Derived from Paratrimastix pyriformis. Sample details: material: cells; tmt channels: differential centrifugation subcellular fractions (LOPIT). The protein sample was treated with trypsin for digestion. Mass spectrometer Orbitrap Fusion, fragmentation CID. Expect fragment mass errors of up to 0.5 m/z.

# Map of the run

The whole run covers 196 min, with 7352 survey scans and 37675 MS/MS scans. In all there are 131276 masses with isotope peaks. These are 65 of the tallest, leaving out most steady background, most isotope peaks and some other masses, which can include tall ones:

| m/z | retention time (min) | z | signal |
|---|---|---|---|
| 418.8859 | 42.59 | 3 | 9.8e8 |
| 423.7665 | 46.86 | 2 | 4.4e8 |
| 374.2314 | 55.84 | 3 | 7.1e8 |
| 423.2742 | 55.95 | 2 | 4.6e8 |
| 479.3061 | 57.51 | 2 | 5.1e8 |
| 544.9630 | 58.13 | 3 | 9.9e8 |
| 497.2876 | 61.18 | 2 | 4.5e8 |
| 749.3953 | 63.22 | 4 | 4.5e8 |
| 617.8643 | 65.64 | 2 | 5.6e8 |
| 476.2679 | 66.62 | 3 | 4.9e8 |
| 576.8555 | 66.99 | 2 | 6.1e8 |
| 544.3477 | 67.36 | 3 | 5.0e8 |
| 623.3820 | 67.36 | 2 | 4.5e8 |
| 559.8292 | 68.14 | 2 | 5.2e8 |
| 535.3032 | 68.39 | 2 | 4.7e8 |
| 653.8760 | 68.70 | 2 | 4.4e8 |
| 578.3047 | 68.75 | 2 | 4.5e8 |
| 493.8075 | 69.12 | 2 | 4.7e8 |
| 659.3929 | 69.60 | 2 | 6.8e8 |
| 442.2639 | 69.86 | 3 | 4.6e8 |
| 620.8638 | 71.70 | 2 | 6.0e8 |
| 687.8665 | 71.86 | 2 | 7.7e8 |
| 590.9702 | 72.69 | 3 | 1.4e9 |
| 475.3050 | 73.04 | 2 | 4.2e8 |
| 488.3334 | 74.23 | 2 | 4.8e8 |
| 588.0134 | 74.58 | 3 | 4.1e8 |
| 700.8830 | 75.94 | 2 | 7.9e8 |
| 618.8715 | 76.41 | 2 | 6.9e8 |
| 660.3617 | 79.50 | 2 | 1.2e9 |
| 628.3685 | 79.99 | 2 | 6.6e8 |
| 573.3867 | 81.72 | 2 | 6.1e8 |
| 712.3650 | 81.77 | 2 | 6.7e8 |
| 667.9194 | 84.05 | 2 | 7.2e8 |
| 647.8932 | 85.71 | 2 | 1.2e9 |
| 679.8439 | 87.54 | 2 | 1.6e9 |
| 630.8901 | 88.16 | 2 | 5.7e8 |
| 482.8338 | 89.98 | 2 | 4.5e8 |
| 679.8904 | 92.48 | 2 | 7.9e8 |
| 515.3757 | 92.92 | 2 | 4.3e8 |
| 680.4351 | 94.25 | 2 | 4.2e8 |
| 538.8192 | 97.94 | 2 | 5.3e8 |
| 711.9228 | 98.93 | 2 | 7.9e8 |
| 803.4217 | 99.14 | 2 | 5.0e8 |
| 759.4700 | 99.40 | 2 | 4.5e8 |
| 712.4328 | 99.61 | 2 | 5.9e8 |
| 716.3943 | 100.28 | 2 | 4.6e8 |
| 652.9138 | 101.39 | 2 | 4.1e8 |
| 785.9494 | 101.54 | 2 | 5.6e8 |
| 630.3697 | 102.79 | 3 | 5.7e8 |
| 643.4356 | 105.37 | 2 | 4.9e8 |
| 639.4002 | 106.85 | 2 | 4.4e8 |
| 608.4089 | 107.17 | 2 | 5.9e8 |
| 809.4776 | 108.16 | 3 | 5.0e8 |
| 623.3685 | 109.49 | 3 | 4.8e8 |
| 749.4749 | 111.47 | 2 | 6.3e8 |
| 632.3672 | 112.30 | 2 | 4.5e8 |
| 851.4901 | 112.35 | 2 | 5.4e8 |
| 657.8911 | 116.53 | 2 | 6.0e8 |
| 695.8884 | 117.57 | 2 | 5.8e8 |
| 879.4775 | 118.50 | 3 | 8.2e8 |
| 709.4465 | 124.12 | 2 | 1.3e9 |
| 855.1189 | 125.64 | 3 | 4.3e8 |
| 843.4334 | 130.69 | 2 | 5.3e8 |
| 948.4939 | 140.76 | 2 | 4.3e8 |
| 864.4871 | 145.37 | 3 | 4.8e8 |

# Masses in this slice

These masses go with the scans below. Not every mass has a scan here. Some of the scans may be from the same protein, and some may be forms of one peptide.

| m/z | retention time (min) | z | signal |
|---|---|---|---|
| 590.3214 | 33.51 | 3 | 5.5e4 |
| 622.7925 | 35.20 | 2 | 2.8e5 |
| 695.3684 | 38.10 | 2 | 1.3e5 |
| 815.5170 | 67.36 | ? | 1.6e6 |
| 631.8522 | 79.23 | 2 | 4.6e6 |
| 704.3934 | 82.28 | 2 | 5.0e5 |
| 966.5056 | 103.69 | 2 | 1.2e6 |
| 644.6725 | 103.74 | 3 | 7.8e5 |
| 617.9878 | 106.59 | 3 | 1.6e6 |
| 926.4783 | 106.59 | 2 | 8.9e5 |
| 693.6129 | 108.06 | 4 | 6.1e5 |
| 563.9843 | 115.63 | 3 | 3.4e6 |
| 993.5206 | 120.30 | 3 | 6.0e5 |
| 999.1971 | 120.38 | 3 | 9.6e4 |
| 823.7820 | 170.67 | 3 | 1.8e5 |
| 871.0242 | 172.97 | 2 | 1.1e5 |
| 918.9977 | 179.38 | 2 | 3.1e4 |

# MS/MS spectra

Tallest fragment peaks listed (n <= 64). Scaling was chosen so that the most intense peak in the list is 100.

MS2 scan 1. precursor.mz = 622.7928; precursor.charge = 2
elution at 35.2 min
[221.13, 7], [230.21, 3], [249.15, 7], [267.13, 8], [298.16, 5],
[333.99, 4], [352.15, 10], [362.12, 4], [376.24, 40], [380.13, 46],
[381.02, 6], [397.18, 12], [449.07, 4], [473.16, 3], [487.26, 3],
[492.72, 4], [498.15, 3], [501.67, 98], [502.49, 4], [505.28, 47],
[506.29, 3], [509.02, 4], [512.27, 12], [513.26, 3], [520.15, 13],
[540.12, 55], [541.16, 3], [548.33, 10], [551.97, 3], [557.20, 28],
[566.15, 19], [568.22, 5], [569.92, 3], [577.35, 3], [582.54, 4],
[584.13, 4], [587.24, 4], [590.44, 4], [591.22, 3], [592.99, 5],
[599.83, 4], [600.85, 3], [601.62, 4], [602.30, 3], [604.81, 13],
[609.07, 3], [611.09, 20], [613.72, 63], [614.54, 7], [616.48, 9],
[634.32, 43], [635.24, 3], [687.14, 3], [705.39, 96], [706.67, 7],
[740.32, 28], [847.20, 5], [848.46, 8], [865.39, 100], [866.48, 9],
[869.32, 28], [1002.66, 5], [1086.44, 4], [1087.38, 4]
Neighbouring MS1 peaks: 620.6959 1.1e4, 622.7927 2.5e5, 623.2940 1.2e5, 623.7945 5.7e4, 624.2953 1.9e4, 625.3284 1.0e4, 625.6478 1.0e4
Best hit: [Acetyl]-AEHC[Carbamidomethyl]AEEK[TMT6plex] [99%]
Source protein: Ammonium transporter Rh type B (PAPYR_852, A0ABQ8UUN7)
Fragment annotation: 376.24 = y1, 505.28 = y2, 634.32 = y3, 705.39 = y4, 865.39 = y5, 501.67 = y6²⁺, 566.15 = y7²⁺, 380.13 = b3, 540.12 = b4, 611.09 = b5, 740.32 = b6, 869.32 = b7, 487.26 = y2-H2O, 848.46 = y5-NH3, 557.20 = y7-H2O²⁺, 362.12 = b3-H2O, 352.15 = a3, 613.72 = p-H2O²⁺, 381.02 = b3 isotope, 506.29 = y2 isotope, 541.16 = b4 isotope, 635.24 = y3 isotope, 866.48 = y5 isotope

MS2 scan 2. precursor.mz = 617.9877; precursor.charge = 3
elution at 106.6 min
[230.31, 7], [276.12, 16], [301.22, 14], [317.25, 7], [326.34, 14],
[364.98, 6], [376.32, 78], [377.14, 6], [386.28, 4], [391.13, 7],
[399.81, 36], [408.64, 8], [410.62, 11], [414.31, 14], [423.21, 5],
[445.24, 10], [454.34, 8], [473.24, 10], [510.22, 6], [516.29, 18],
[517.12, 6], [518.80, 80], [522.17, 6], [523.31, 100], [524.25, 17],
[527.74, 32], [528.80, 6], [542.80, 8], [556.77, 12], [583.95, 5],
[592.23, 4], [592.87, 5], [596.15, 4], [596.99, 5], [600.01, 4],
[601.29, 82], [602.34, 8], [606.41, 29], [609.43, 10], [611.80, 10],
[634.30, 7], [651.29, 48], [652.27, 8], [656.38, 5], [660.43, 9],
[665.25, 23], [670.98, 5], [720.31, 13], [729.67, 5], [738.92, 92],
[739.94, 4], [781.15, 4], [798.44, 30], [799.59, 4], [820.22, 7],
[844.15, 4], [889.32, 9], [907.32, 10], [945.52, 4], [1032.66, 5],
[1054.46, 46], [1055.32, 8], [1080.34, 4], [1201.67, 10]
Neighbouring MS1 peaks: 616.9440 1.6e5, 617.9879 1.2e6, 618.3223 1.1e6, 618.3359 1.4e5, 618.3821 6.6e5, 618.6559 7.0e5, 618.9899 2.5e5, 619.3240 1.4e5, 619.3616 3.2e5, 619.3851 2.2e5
Best hit: [TMT6plex]-TNSQC[Carbamidomethyl]SFFQFK[TMT6plex] [99%]
Source protein: AP complex subunit sigma (PAPYR_1261, A0ABQ8USI5)
Fragment annotation: 376.32 = y1, 523.31 = y2, 651.29 = y3, 326.34 = y3²⁺, 798.44 = y4, 399.81 = y4²⁺, 945.52 = y5, 473.24 = y5²⁺, 1032.66 = y6, 596.99 = y7²⁺, 445.24 = b2, 660.43 = b4, 820.22 = b5, 410.62 = b5²⁺, 907.32 = b6, 454.34 = b6²⁺, 1054.46 = b7, 527.74 = b7²⁺, 1201.67 = b8, 601.29 = b8²⁺, 665.25 = b9²⁺, 738.92 = b10²⁺, 634.30 = y3-NH3, 889.32 = b6-H2O, 518.80 = b7-H2O²⁺, 592.23 = b8-H2O²⁺, 656.38 = b9-H2O²⁺, 377.14 = y1 isotope, 524.25 = y2 isotope, 652.27 = y3 isotope, 799.59 = y4 isotope, 1055.32 = b7 isotope

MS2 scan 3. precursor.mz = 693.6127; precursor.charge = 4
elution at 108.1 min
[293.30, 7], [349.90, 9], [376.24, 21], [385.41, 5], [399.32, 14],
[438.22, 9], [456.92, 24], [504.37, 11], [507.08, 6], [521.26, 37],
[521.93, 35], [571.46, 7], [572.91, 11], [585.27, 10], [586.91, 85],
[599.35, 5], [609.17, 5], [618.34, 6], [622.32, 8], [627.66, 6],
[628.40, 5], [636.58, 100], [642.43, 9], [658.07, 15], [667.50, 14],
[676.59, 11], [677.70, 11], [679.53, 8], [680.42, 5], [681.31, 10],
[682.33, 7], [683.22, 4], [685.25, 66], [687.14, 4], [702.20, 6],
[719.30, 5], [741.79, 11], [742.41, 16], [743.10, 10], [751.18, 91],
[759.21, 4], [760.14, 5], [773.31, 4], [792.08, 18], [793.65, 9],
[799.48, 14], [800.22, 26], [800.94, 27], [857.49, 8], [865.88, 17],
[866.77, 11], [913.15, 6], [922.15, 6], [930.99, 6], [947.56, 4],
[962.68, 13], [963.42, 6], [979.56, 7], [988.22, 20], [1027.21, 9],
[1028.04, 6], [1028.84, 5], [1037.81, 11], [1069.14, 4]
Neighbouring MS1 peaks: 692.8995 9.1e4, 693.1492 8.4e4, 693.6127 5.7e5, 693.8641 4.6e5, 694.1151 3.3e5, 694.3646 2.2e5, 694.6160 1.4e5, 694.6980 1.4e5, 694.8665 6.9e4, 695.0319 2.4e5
Best hit: [TMT6plex]-AHFLVDEMVMN[Deamidated]GHIVETNQK[TMT6plex] [95%]
Source protein: AP complex subunit sigma (PAPYR_1261, A0ABQ8USI5)
Fragment annotation: 376.24 = y1, 504.37 = y2, 618.34 = y3, 719.30 = y4, 947.56 = y6, 599.35 = y8²⁺, 751.18 = y11²⁺, 865.88 = y13²⁺, 988.22 = y15²⁺, 1037.81 = y16²⁺, 438.22 = b2, 585.27 = b3, 293.30 = b3²⁺, 349.90 = b4²⁺, 399.32 = b5²⁺, 456.92 = b6²⁺, 521.26 = b7²⁺, 586.91 = b8²⁺, 636.58 = b9²⁺, 913.15 = b14²⁺, 962.68 = b15²⁺, 1027.21 = b16²⁺, 676.59 = y10-H2O²⁺, 685.25 = y10²⁺ or b16³⁺

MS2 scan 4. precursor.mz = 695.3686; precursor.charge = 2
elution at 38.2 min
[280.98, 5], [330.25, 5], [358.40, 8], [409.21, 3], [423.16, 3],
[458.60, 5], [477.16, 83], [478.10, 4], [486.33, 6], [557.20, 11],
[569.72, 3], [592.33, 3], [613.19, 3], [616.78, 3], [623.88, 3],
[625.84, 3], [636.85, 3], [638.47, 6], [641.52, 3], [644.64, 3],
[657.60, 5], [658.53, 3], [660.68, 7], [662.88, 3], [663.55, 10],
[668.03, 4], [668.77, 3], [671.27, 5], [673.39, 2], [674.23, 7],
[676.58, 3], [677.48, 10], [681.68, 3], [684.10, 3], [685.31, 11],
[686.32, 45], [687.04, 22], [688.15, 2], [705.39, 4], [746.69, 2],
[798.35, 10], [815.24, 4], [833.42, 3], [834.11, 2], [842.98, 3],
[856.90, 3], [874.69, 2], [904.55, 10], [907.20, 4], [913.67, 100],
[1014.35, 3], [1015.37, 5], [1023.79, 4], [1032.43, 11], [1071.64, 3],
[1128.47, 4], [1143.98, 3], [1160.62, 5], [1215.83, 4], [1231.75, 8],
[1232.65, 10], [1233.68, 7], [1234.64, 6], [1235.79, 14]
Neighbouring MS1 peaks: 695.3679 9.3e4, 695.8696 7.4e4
Best hit: [TMT6plex]-QQAQIDSAGSR [99%]
Source protein: Rhomboid family protein (PAPYR_897, A0ABQ8UV05)
Fragment annotation: 477.16 = y5, 592.33 = y6, 705.39 = y7, 833.42 = y8, 904.55 = y9, 1032.43 = y10, 358.40 = b1, 486.33 = b2, 557.20 = b3, 685.31 = b4, 798.35 = b5, 913.67 = b6, 1071.64 = b8, 1128.47 = b9, 815.24 = y8-H2O, 1014.35 = y10-H2O, 1015.37 = y10-NH3, 330.25 = a1, 686.32 = p-H2O²⁺, 478.10 = y5 isotope

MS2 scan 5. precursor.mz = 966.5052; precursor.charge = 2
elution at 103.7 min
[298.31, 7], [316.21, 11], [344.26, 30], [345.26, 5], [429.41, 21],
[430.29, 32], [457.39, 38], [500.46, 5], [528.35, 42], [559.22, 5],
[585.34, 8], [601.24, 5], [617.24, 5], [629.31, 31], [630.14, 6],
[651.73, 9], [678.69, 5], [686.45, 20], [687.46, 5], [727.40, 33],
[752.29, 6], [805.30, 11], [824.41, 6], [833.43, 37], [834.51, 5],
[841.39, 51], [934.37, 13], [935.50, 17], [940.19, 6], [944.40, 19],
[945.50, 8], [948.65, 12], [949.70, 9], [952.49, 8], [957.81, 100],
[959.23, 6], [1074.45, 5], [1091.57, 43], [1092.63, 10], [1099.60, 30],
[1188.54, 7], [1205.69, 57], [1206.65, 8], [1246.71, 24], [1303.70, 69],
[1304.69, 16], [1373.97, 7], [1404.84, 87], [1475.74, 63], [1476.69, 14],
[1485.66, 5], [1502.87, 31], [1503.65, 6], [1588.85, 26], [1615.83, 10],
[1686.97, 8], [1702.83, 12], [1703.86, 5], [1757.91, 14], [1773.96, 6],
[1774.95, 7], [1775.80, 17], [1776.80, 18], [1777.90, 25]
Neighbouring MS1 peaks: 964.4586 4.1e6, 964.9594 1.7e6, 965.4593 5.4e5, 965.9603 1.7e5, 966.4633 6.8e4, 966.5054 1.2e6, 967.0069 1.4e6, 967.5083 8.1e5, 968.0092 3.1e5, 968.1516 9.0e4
Best hit: [TMT6plex]-NLATGFEENPAEIAAR [99%]
Source protein: 2'-5' RNA ligase (PAPYR_8858, A0ABQ8UF59)
Fragment annotation: 430.29 = y4, 559.22 = y5, 727.40 = y7, 841.39 = y8, 1099.60 = y10, 1246.71 = y11, 1303.70 = y12, 1404.84 = y13, 1475.74 = y14, 1588.85 = y15, 344.26 = b1, 457.39 = b2, 528.35 = b3, 629.31 = b4, 686.45 = b5, 833.43 = b6, 1091.57 = b8, 1205.69 = b9, 1502.87 = b12, 1615.83 = b13, 1686.97 = b14, 1757.91 = b15, 824.41 = y8-NH3, 952.49 = y9-H2O, 944.40 = b7-H2O, 1074.45 = b8-NH3, 1188.54 = b9-NH3, 1485.66 = b12-NH3, 316.21 = a1, 429.41 = a2, 500.46 = a3, 957.81 = p-H2O²⁺, 630.14 = b4 isotope, 687.46 = b5 isotope, 834.51 = b6 isotope, 1092.63 = b8 isotope, 1206.65 = b9 isotope, 1304.69 = y12 isotope, 1476.69 = y14 isotope

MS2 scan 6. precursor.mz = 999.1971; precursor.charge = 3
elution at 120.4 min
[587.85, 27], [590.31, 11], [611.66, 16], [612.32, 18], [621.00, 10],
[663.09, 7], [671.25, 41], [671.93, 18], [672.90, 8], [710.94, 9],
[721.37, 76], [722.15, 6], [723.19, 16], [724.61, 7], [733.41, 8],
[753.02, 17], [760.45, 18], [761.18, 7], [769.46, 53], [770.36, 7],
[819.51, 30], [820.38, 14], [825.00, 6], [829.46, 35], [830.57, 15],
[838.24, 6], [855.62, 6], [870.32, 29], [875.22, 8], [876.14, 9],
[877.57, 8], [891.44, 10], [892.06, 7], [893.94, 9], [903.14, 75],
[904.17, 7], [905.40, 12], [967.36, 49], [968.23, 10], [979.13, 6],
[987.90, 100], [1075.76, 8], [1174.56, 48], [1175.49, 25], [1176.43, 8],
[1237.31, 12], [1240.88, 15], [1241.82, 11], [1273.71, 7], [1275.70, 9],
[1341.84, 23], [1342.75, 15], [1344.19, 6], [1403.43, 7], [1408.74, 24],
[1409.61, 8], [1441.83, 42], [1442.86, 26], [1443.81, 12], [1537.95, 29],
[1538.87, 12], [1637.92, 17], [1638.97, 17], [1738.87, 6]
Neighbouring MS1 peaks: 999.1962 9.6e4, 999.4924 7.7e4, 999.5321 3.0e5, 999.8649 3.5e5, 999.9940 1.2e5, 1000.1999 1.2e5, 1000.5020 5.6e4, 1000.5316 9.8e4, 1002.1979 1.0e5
Best hit: [TMT6plex]-EQQTIPAATATP[Oxidation]VPAVPATGDAGDALMR with an M+1 precursor [15%]; [TMT6plex]-GGTSGDGGEPISIEAIEDLLERGHK[TMT6plex] [10%]
Source protein: 2'-5' RNA ligase (PAPYR_8858, A0ABQ8UF59), if the peptide is right
Fragment annotation, taking the likeliest candidate: 733.41 = y7, 905.40 = y9, 1174.56 = y12, 587.85 = y12²⁺, 1273.71 = y13, 1441.83 = y15, 721.37 = y15²⁺, 829.46 = b5, 1240.88 = b10, 621.00 = b10²⁺, 1341.84 = b11, 830.57 = b5 isotope, 1175.49 = y12 isotope, 1241.82 = b10 isotope, 1342.75 = b11 isotope, 1442.86 = y15 isotope

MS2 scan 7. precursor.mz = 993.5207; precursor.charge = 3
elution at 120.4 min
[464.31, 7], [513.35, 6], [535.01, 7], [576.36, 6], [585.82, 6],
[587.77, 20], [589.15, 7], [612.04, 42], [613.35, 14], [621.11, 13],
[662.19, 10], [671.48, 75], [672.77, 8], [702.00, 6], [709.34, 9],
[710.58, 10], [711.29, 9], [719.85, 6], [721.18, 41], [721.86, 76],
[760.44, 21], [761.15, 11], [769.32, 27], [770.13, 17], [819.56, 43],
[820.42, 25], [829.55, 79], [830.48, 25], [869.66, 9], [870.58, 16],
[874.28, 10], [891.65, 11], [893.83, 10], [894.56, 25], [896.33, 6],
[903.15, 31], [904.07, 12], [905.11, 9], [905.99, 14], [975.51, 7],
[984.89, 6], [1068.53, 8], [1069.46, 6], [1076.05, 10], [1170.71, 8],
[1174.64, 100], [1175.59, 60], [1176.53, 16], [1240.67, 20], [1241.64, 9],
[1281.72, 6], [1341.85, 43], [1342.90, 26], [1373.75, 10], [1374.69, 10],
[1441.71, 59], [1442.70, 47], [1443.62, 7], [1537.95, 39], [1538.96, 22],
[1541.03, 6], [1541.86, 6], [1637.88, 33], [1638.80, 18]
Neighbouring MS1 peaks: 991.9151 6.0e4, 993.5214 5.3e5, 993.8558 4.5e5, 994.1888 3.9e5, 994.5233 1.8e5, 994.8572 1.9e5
Best hit: [TMT6plex]-EQQTIPAATATPVPAVPATGDAGDALMR [90%]
Source protein: 2'-5' RNA ligase (PAPYR_8858, A0ABQ8UF59)
Fragment annotation: 1174.64 = y12, 587.77 = y12²⁺, 672.77 = y14²⁺, 1441.71 = y15, 721.18 = y15²⁺, 1541.03 = y16, 1637.88 = y17, 819.56 = y17²⁺, 1076.05 = y23²⁺, 829.55 = b5, 1068.53 = b8, 535.01 = b8²⁺, 1240.67 = b10, 621.11 = b10²⁺, 1341.85 = b11, 671.48 = b11²⁺, 1537.95 = b13, 903.15 = b16²⁺, 1069.46 = b8 isotope, 1175.59 = y12 isotope, 1241.64 = b10 isotope, 1342.90 = b11 isotope, 1442.70 = y15 isotope, 1538.96 = b13 isotope, 1541.86 = y16 isotope, 1638.80 = y17 isotope

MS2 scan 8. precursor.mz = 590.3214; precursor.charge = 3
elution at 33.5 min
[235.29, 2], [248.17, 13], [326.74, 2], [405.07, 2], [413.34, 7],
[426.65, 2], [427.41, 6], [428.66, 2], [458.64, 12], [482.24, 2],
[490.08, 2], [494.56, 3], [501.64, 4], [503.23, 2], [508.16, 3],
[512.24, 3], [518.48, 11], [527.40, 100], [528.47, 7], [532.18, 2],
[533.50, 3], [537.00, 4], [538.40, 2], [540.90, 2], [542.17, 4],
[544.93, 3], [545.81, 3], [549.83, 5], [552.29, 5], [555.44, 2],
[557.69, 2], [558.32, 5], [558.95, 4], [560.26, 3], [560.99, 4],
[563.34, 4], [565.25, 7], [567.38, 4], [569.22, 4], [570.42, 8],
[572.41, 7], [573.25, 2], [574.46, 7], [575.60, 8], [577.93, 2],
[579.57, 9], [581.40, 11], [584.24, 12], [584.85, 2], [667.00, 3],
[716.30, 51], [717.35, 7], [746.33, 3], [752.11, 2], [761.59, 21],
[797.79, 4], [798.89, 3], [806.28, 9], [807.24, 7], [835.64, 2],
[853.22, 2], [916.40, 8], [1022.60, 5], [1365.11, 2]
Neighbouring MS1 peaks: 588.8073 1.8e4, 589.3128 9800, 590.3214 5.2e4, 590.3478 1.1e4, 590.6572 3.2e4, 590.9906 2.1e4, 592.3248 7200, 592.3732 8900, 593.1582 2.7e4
Best hit: unassigned

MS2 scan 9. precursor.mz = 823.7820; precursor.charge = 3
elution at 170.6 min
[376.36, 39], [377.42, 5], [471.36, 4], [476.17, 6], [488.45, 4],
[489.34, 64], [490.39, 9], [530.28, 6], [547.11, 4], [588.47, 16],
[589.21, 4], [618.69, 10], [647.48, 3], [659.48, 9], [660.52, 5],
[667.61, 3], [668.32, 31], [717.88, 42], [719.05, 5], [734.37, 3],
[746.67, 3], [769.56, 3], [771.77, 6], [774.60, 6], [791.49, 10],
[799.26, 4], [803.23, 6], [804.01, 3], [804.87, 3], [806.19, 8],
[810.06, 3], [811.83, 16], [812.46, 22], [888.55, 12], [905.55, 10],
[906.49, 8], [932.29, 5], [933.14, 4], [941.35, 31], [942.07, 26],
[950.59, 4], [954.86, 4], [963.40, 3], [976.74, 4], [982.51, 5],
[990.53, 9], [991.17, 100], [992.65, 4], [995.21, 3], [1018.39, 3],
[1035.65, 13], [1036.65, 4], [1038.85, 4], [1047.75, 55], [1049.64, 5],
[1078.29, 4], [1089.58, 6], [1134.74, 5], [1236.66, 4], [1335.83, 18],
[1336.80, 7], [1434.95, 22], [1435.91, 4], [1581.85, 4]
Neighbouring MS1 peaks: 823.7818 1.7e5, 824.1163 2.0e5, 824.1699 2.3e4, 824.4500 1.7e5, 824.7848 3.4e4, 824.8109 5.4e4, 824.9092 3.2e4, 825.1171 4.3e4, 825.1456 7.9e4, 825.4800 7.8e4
Best hit: [TMT6plex]-TSNN[Deamidated]VIDDFVVFNDAVLK[TMT6plex] [50%]; [TMT6plex]-TSN[Deamidated]NVIDDFVVFNDAVLK[TMT6plex] [50%]
Source protein: Proteasomal ubiquitin receptor ADRM1 (PAPYR_10377, A0ABQ8U638)
Fragment annotation, taking the likeliest candidate: 376.36 = y1, 489.34 = y2, 588.47 = y3, 659.48 = y4, 774.60 = y5, 888.55 = y6, 1035.65 = y7, 1134.74 = y8, 806.19 = y12²⁺, 647.48 = b4, 1089.58 = b8, 1236.66 = b9, 618.69 = b9²⁺, 1335.83 = b10, 668.32 = b10²⁺, 1434.95 = b11, 717.88 = b11²⁺, 1581.85 = b12, 791.49 = b12²⁺, 941.35 = b15²⁺, 991.17 = b16²⁺, 1047.75 = b17²⁺, 471.36 = y2-H2O, 377.42 = y1 isotope, 490.39 = y2 isotope, 1036.65 = y7 isotope, 1336.80 = b10 isotope, 1435.91 = b11 isotope

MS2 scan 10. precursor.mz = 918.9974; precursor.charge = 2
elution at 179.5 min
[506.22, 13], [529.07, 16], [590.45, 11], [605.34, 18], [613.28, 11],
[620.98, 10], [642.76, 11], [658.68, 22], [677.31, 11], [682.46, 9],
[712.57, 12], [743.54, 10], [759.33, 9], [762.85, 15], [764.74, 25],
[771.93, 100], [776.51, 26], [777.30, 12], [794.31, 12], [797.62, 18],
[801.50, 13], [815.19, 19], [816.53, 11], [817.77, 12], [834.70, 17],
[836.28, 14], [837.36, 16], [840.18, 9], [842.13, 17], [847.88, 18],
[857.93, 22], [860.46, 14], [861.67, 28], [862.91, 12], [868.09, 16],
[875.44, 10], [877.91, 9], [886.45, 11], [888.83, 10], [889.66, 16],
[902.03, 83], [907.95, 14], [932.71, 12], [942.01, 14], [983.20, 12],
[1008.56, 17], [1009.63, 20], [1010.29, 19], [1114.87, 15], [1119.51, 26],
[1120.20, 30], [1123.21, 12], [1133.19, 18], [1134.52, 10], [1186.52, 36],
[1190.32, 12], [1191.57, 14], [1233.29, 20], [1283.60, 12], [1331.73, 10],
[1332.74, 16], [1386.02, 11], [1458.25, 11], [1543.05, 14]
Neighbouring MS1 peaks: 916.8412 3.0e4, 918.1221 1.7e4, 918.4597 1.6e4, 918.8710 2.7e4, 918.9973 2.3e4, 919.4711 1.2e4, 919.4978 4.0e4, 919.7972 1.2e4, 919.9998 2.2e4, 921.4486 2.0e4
Best hit: none found

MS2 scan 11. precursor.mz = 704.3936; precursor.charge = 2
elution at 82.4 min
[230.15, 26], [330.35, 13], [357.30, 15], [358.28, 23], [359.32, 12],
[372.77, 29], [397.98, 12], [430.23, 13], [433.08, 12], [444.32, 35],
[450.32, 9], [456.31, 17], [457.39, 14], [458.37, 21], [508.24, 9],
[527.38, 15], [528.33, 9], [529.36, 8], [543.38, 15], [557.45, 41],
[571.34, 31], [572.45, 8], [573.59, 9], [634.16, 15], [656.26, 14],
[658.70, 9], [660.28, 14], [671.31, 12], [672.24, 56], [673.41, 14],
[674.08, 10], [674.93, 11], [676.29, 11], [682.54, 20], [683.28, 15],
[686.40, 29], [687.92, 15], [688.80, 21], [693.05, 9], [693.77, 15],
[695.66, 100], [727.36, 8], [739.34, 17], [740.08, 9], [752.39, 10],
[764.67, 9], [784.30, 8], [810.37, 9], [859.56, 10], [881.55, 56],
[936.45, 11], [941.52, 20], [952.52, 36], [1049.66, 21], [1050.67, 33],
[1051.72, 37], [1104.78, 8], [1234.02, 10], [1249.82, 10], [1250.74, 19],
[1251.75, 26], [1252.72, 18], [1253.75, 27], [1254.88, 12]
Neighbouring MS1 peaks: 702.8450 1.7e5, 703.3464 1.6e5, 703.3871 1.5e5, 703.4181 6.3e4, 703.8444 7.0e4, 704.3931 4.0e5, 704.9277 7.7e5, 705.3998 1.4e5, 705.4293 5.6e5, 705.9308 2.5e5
Best hit: [TMT6plex]-QGGALATLYER [90%]
Source protein: 2'-5' RNA ligase (PAPYR_8858, A0ABQ8UF59)
Fragment annotation: 752.39 = y6, 936.45 = y8, 1050.67 = y10, 358.28 = b1, 543.38 = b4, 656.26 = b5, 727.36 = b6, 941.52 = b8, 1104.78 = b9, 450.32 = y3-NH3, 810.37 = b7-H2O, 330.35 = a1, 444.32 = a3, 695.66 = p-H2O²⁺

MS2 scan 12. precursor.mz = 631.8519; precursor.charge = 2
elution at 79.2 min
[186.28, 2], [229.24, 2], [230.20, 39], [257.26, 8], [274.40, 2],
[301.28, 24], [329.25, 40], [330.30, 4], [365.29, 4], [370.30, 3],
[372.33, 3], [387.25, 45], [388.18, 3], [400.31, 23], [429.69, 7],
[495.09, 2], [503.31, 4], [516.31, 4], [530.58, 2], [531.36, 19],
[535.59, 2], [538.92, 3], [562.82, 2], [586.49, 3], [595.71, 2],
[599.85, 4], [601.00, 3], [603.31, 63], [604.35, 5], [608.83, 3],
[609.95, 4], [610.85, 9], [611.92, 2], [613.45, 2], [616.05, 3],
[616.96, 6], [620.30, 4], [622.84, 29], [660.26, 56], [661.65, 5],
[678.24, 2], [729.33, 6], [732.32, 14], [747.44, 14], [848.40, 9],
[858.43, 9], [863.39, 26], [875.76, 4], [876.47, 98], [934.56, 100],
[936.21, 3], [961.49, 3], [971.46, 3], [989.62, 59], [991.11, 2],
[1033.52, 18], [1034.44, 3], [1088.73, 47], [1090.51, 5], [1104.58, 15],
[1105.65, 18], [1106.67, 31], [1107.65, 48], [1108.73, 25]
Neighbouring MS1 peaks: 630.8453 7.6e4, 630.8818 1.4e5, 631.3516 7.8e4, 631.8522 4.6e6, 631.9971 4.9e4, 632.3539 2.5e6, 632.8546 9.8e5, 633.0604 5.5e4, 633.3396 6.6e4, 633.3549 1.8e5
Best hit: [TMT6plex]-VAMESEIVR [99%]
Source protein: AP complex subunit sigma (PAPYR_1261, A0ABQ8USI5)
Fragment annotation: 274.40 = y2, 387.25 = y3, 516.31 = y4, 603.31 = y5, 732.32 = y6, 863.39 = y7, 934.56 = y8, 329.25 = b1, 400.31 = b2, 531.36 = b3, 660.26 = b4, 747.44 = b5, 876.47 = b6, 989.62 = b7, 1088.73 = b8, 257.26 = y2-NH3, 370.30 = y3-NH3, 586.49 = y5-NH3, 729.33 = b5-H2O, 858.43 = b6-H2O, 971.46 = b7-H2O, 301.28 = a1, 372.33 = a2, 503.31 = a3, 848.40 = a6, 622.84 = p-H2O²⁺, 388.18 = y3 isotope, 604.35 = y5 isotope

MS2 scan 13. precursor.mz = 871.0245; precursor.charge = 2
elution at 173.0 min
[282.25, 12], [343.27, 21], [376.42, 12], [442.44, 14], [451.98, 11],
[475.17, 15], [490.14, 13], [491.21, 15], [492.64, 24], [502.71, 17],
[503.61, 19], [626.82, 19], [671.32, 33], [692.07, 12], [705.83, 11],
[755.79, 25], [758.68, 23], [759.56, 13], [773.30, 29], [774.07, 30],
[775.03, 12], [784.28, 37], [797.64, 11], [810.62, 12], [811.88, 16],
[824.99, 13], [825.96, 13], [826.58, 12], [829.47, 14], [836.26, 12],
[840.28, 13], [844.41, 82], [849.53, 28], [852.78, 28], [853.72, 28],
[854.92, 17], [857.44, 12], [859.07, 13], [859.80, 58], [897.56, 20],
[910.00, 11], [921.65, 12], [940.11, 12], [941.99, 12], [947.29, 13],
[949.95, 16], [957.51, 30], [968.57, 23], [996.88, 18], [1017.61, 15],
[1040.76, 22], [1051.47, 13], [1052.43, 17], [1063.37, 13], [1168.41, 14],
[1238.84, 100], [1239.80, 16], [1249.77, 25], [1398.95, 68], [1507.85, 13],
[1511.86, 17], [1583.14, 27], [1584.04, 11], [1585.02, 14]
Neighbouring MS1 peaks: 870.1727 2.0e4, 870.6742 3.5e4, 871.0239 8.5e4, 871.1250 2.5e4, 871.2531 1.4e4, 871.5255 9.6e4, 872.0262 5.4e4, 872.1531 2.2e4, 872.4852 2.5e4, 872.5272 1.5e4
Best hit: [TMT6plex]-LC[Carbamidomethyl]PALLAPLAAVFR [99%]
Source protein: Uncharacterized protein (PAPYR_8614, A0ABQ8UFS5)
Fragment annotation: 773.30 = y7, 844.41 = y8, 957.51 = y9, 1238.84 = y12, 1398.95 = y13, 343.27 = b1, 671.32 = b4, 784.28 = b5, 897.56 = b6, 968.57 = b7, 1249.77 = b10, 475.17 = a2 or y4-NH3, 1239.80 = y12 isotope

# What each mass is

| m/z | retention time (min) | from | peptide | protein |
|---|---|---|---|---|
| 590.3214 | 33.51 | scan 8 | unlabelled | - |
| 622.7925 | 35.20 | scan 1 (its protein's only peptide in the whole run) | [Acetyl]-AEHC[Carbamidomethyl]AEEK[TMT6plex] | Ammonium transporter Rh type B (A0ABQ8UUN7) (rests on one peptide) |
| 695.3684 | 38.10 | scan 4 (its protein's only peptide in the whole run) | [TMT6plex]-QQAQIDSAGSR | Rhomboid family protein (A0ABQ8UV05) (rests on one peptide) |
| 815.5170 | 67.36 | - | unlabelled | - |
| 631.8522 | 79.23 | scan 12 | [TMT6plex]-VAMESEIVR | AP complex subunit sigma (A0ABQ8USI5) |
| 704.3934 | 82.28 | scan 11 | [TMT6plex]-QGGALATLYER | 2'-5' RNA ligase (A0ABQ8UF59) |
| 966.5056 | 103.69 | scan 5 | [TMT6plex]-NLATGFEENPAEIAAR | 2'-5' RNA ligase (A0ABQ8UF59) |
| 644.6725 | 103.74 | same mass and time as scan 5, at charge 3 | [TMT6plex]-NLATGFEENPAEIAAR | 2'-5' RNA ligase (A0ABQ8UF59) |
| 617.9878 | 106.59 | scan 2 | [TMT6plex]-TNSQC[Carbamidomethyl]SFFQFK[TMT6plex] | AP complex subunit sigma (A0ABQ8USI5) |
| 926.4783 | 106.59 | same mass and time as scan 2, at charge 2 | [TMT6plex]-TNSQC[Carbamidomethyl]SFFQFK[TMT6plex] | AP complex subunit sigma (A0ABQ8USI5) |
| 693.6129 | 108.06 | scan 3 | [TMT6plex]-AHFLVDEMVMN[Deamidated]GHIVETNQK[TMT6plex] | AP complex subunit sigma (A0ABQ8USI5) |
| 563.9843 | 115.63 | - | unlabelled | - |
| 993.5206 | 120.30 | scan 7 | [TMT6plex]-EQQTIPAATATPVPAVPATGDAGDALMR | 2'-5' RNA ligase (A0ABQ8UF59) |
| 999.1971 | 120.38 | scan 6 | [TMT6plex]-EQQTIPAATATP[Oxidation]VPAVPATGDAGDALMR with an M+1 precursor (only a guess) | 2'-5' RNA ligase (A0ABQ8UF59), if the peptide is right |
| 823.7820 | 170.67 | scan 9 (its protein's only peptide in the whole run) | [TMT6plex]-TSNN[Deamidated]VIDDFVVFNDAVLK[TMT6plex] (site uncertain) | Proteasomal ubiquitin receptor ADRM1 (A0ABQ8U638) (rests on one peptide) |
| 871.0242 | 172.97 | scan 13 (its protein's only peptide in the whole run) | [TMT6plex]-LC[Carbamidomethyl]PALLAPLAAVFR | Uncharacterized protein (A0ABQ8UFS5) (rests on one peptide) |
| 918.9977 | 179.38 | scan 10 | unlabelled | - |

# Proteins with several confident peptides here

- Scans 2, 3 and 12: 3 peptides of AP complex subunit sigma (PAPYR_1261, A0ABQ8USI5). These scans cover residues 29-37, 43-53 and 110-129 of its 142 residues.
- Scans 5, 7 and 11: 3 peptides of 2'-5' RNA ligase (PAPYR_8858, A0ABQ8UF59). These scans cover residues 12-22, 238-253 and 492-519 of its 570 residues. Scan 6 may belong here too.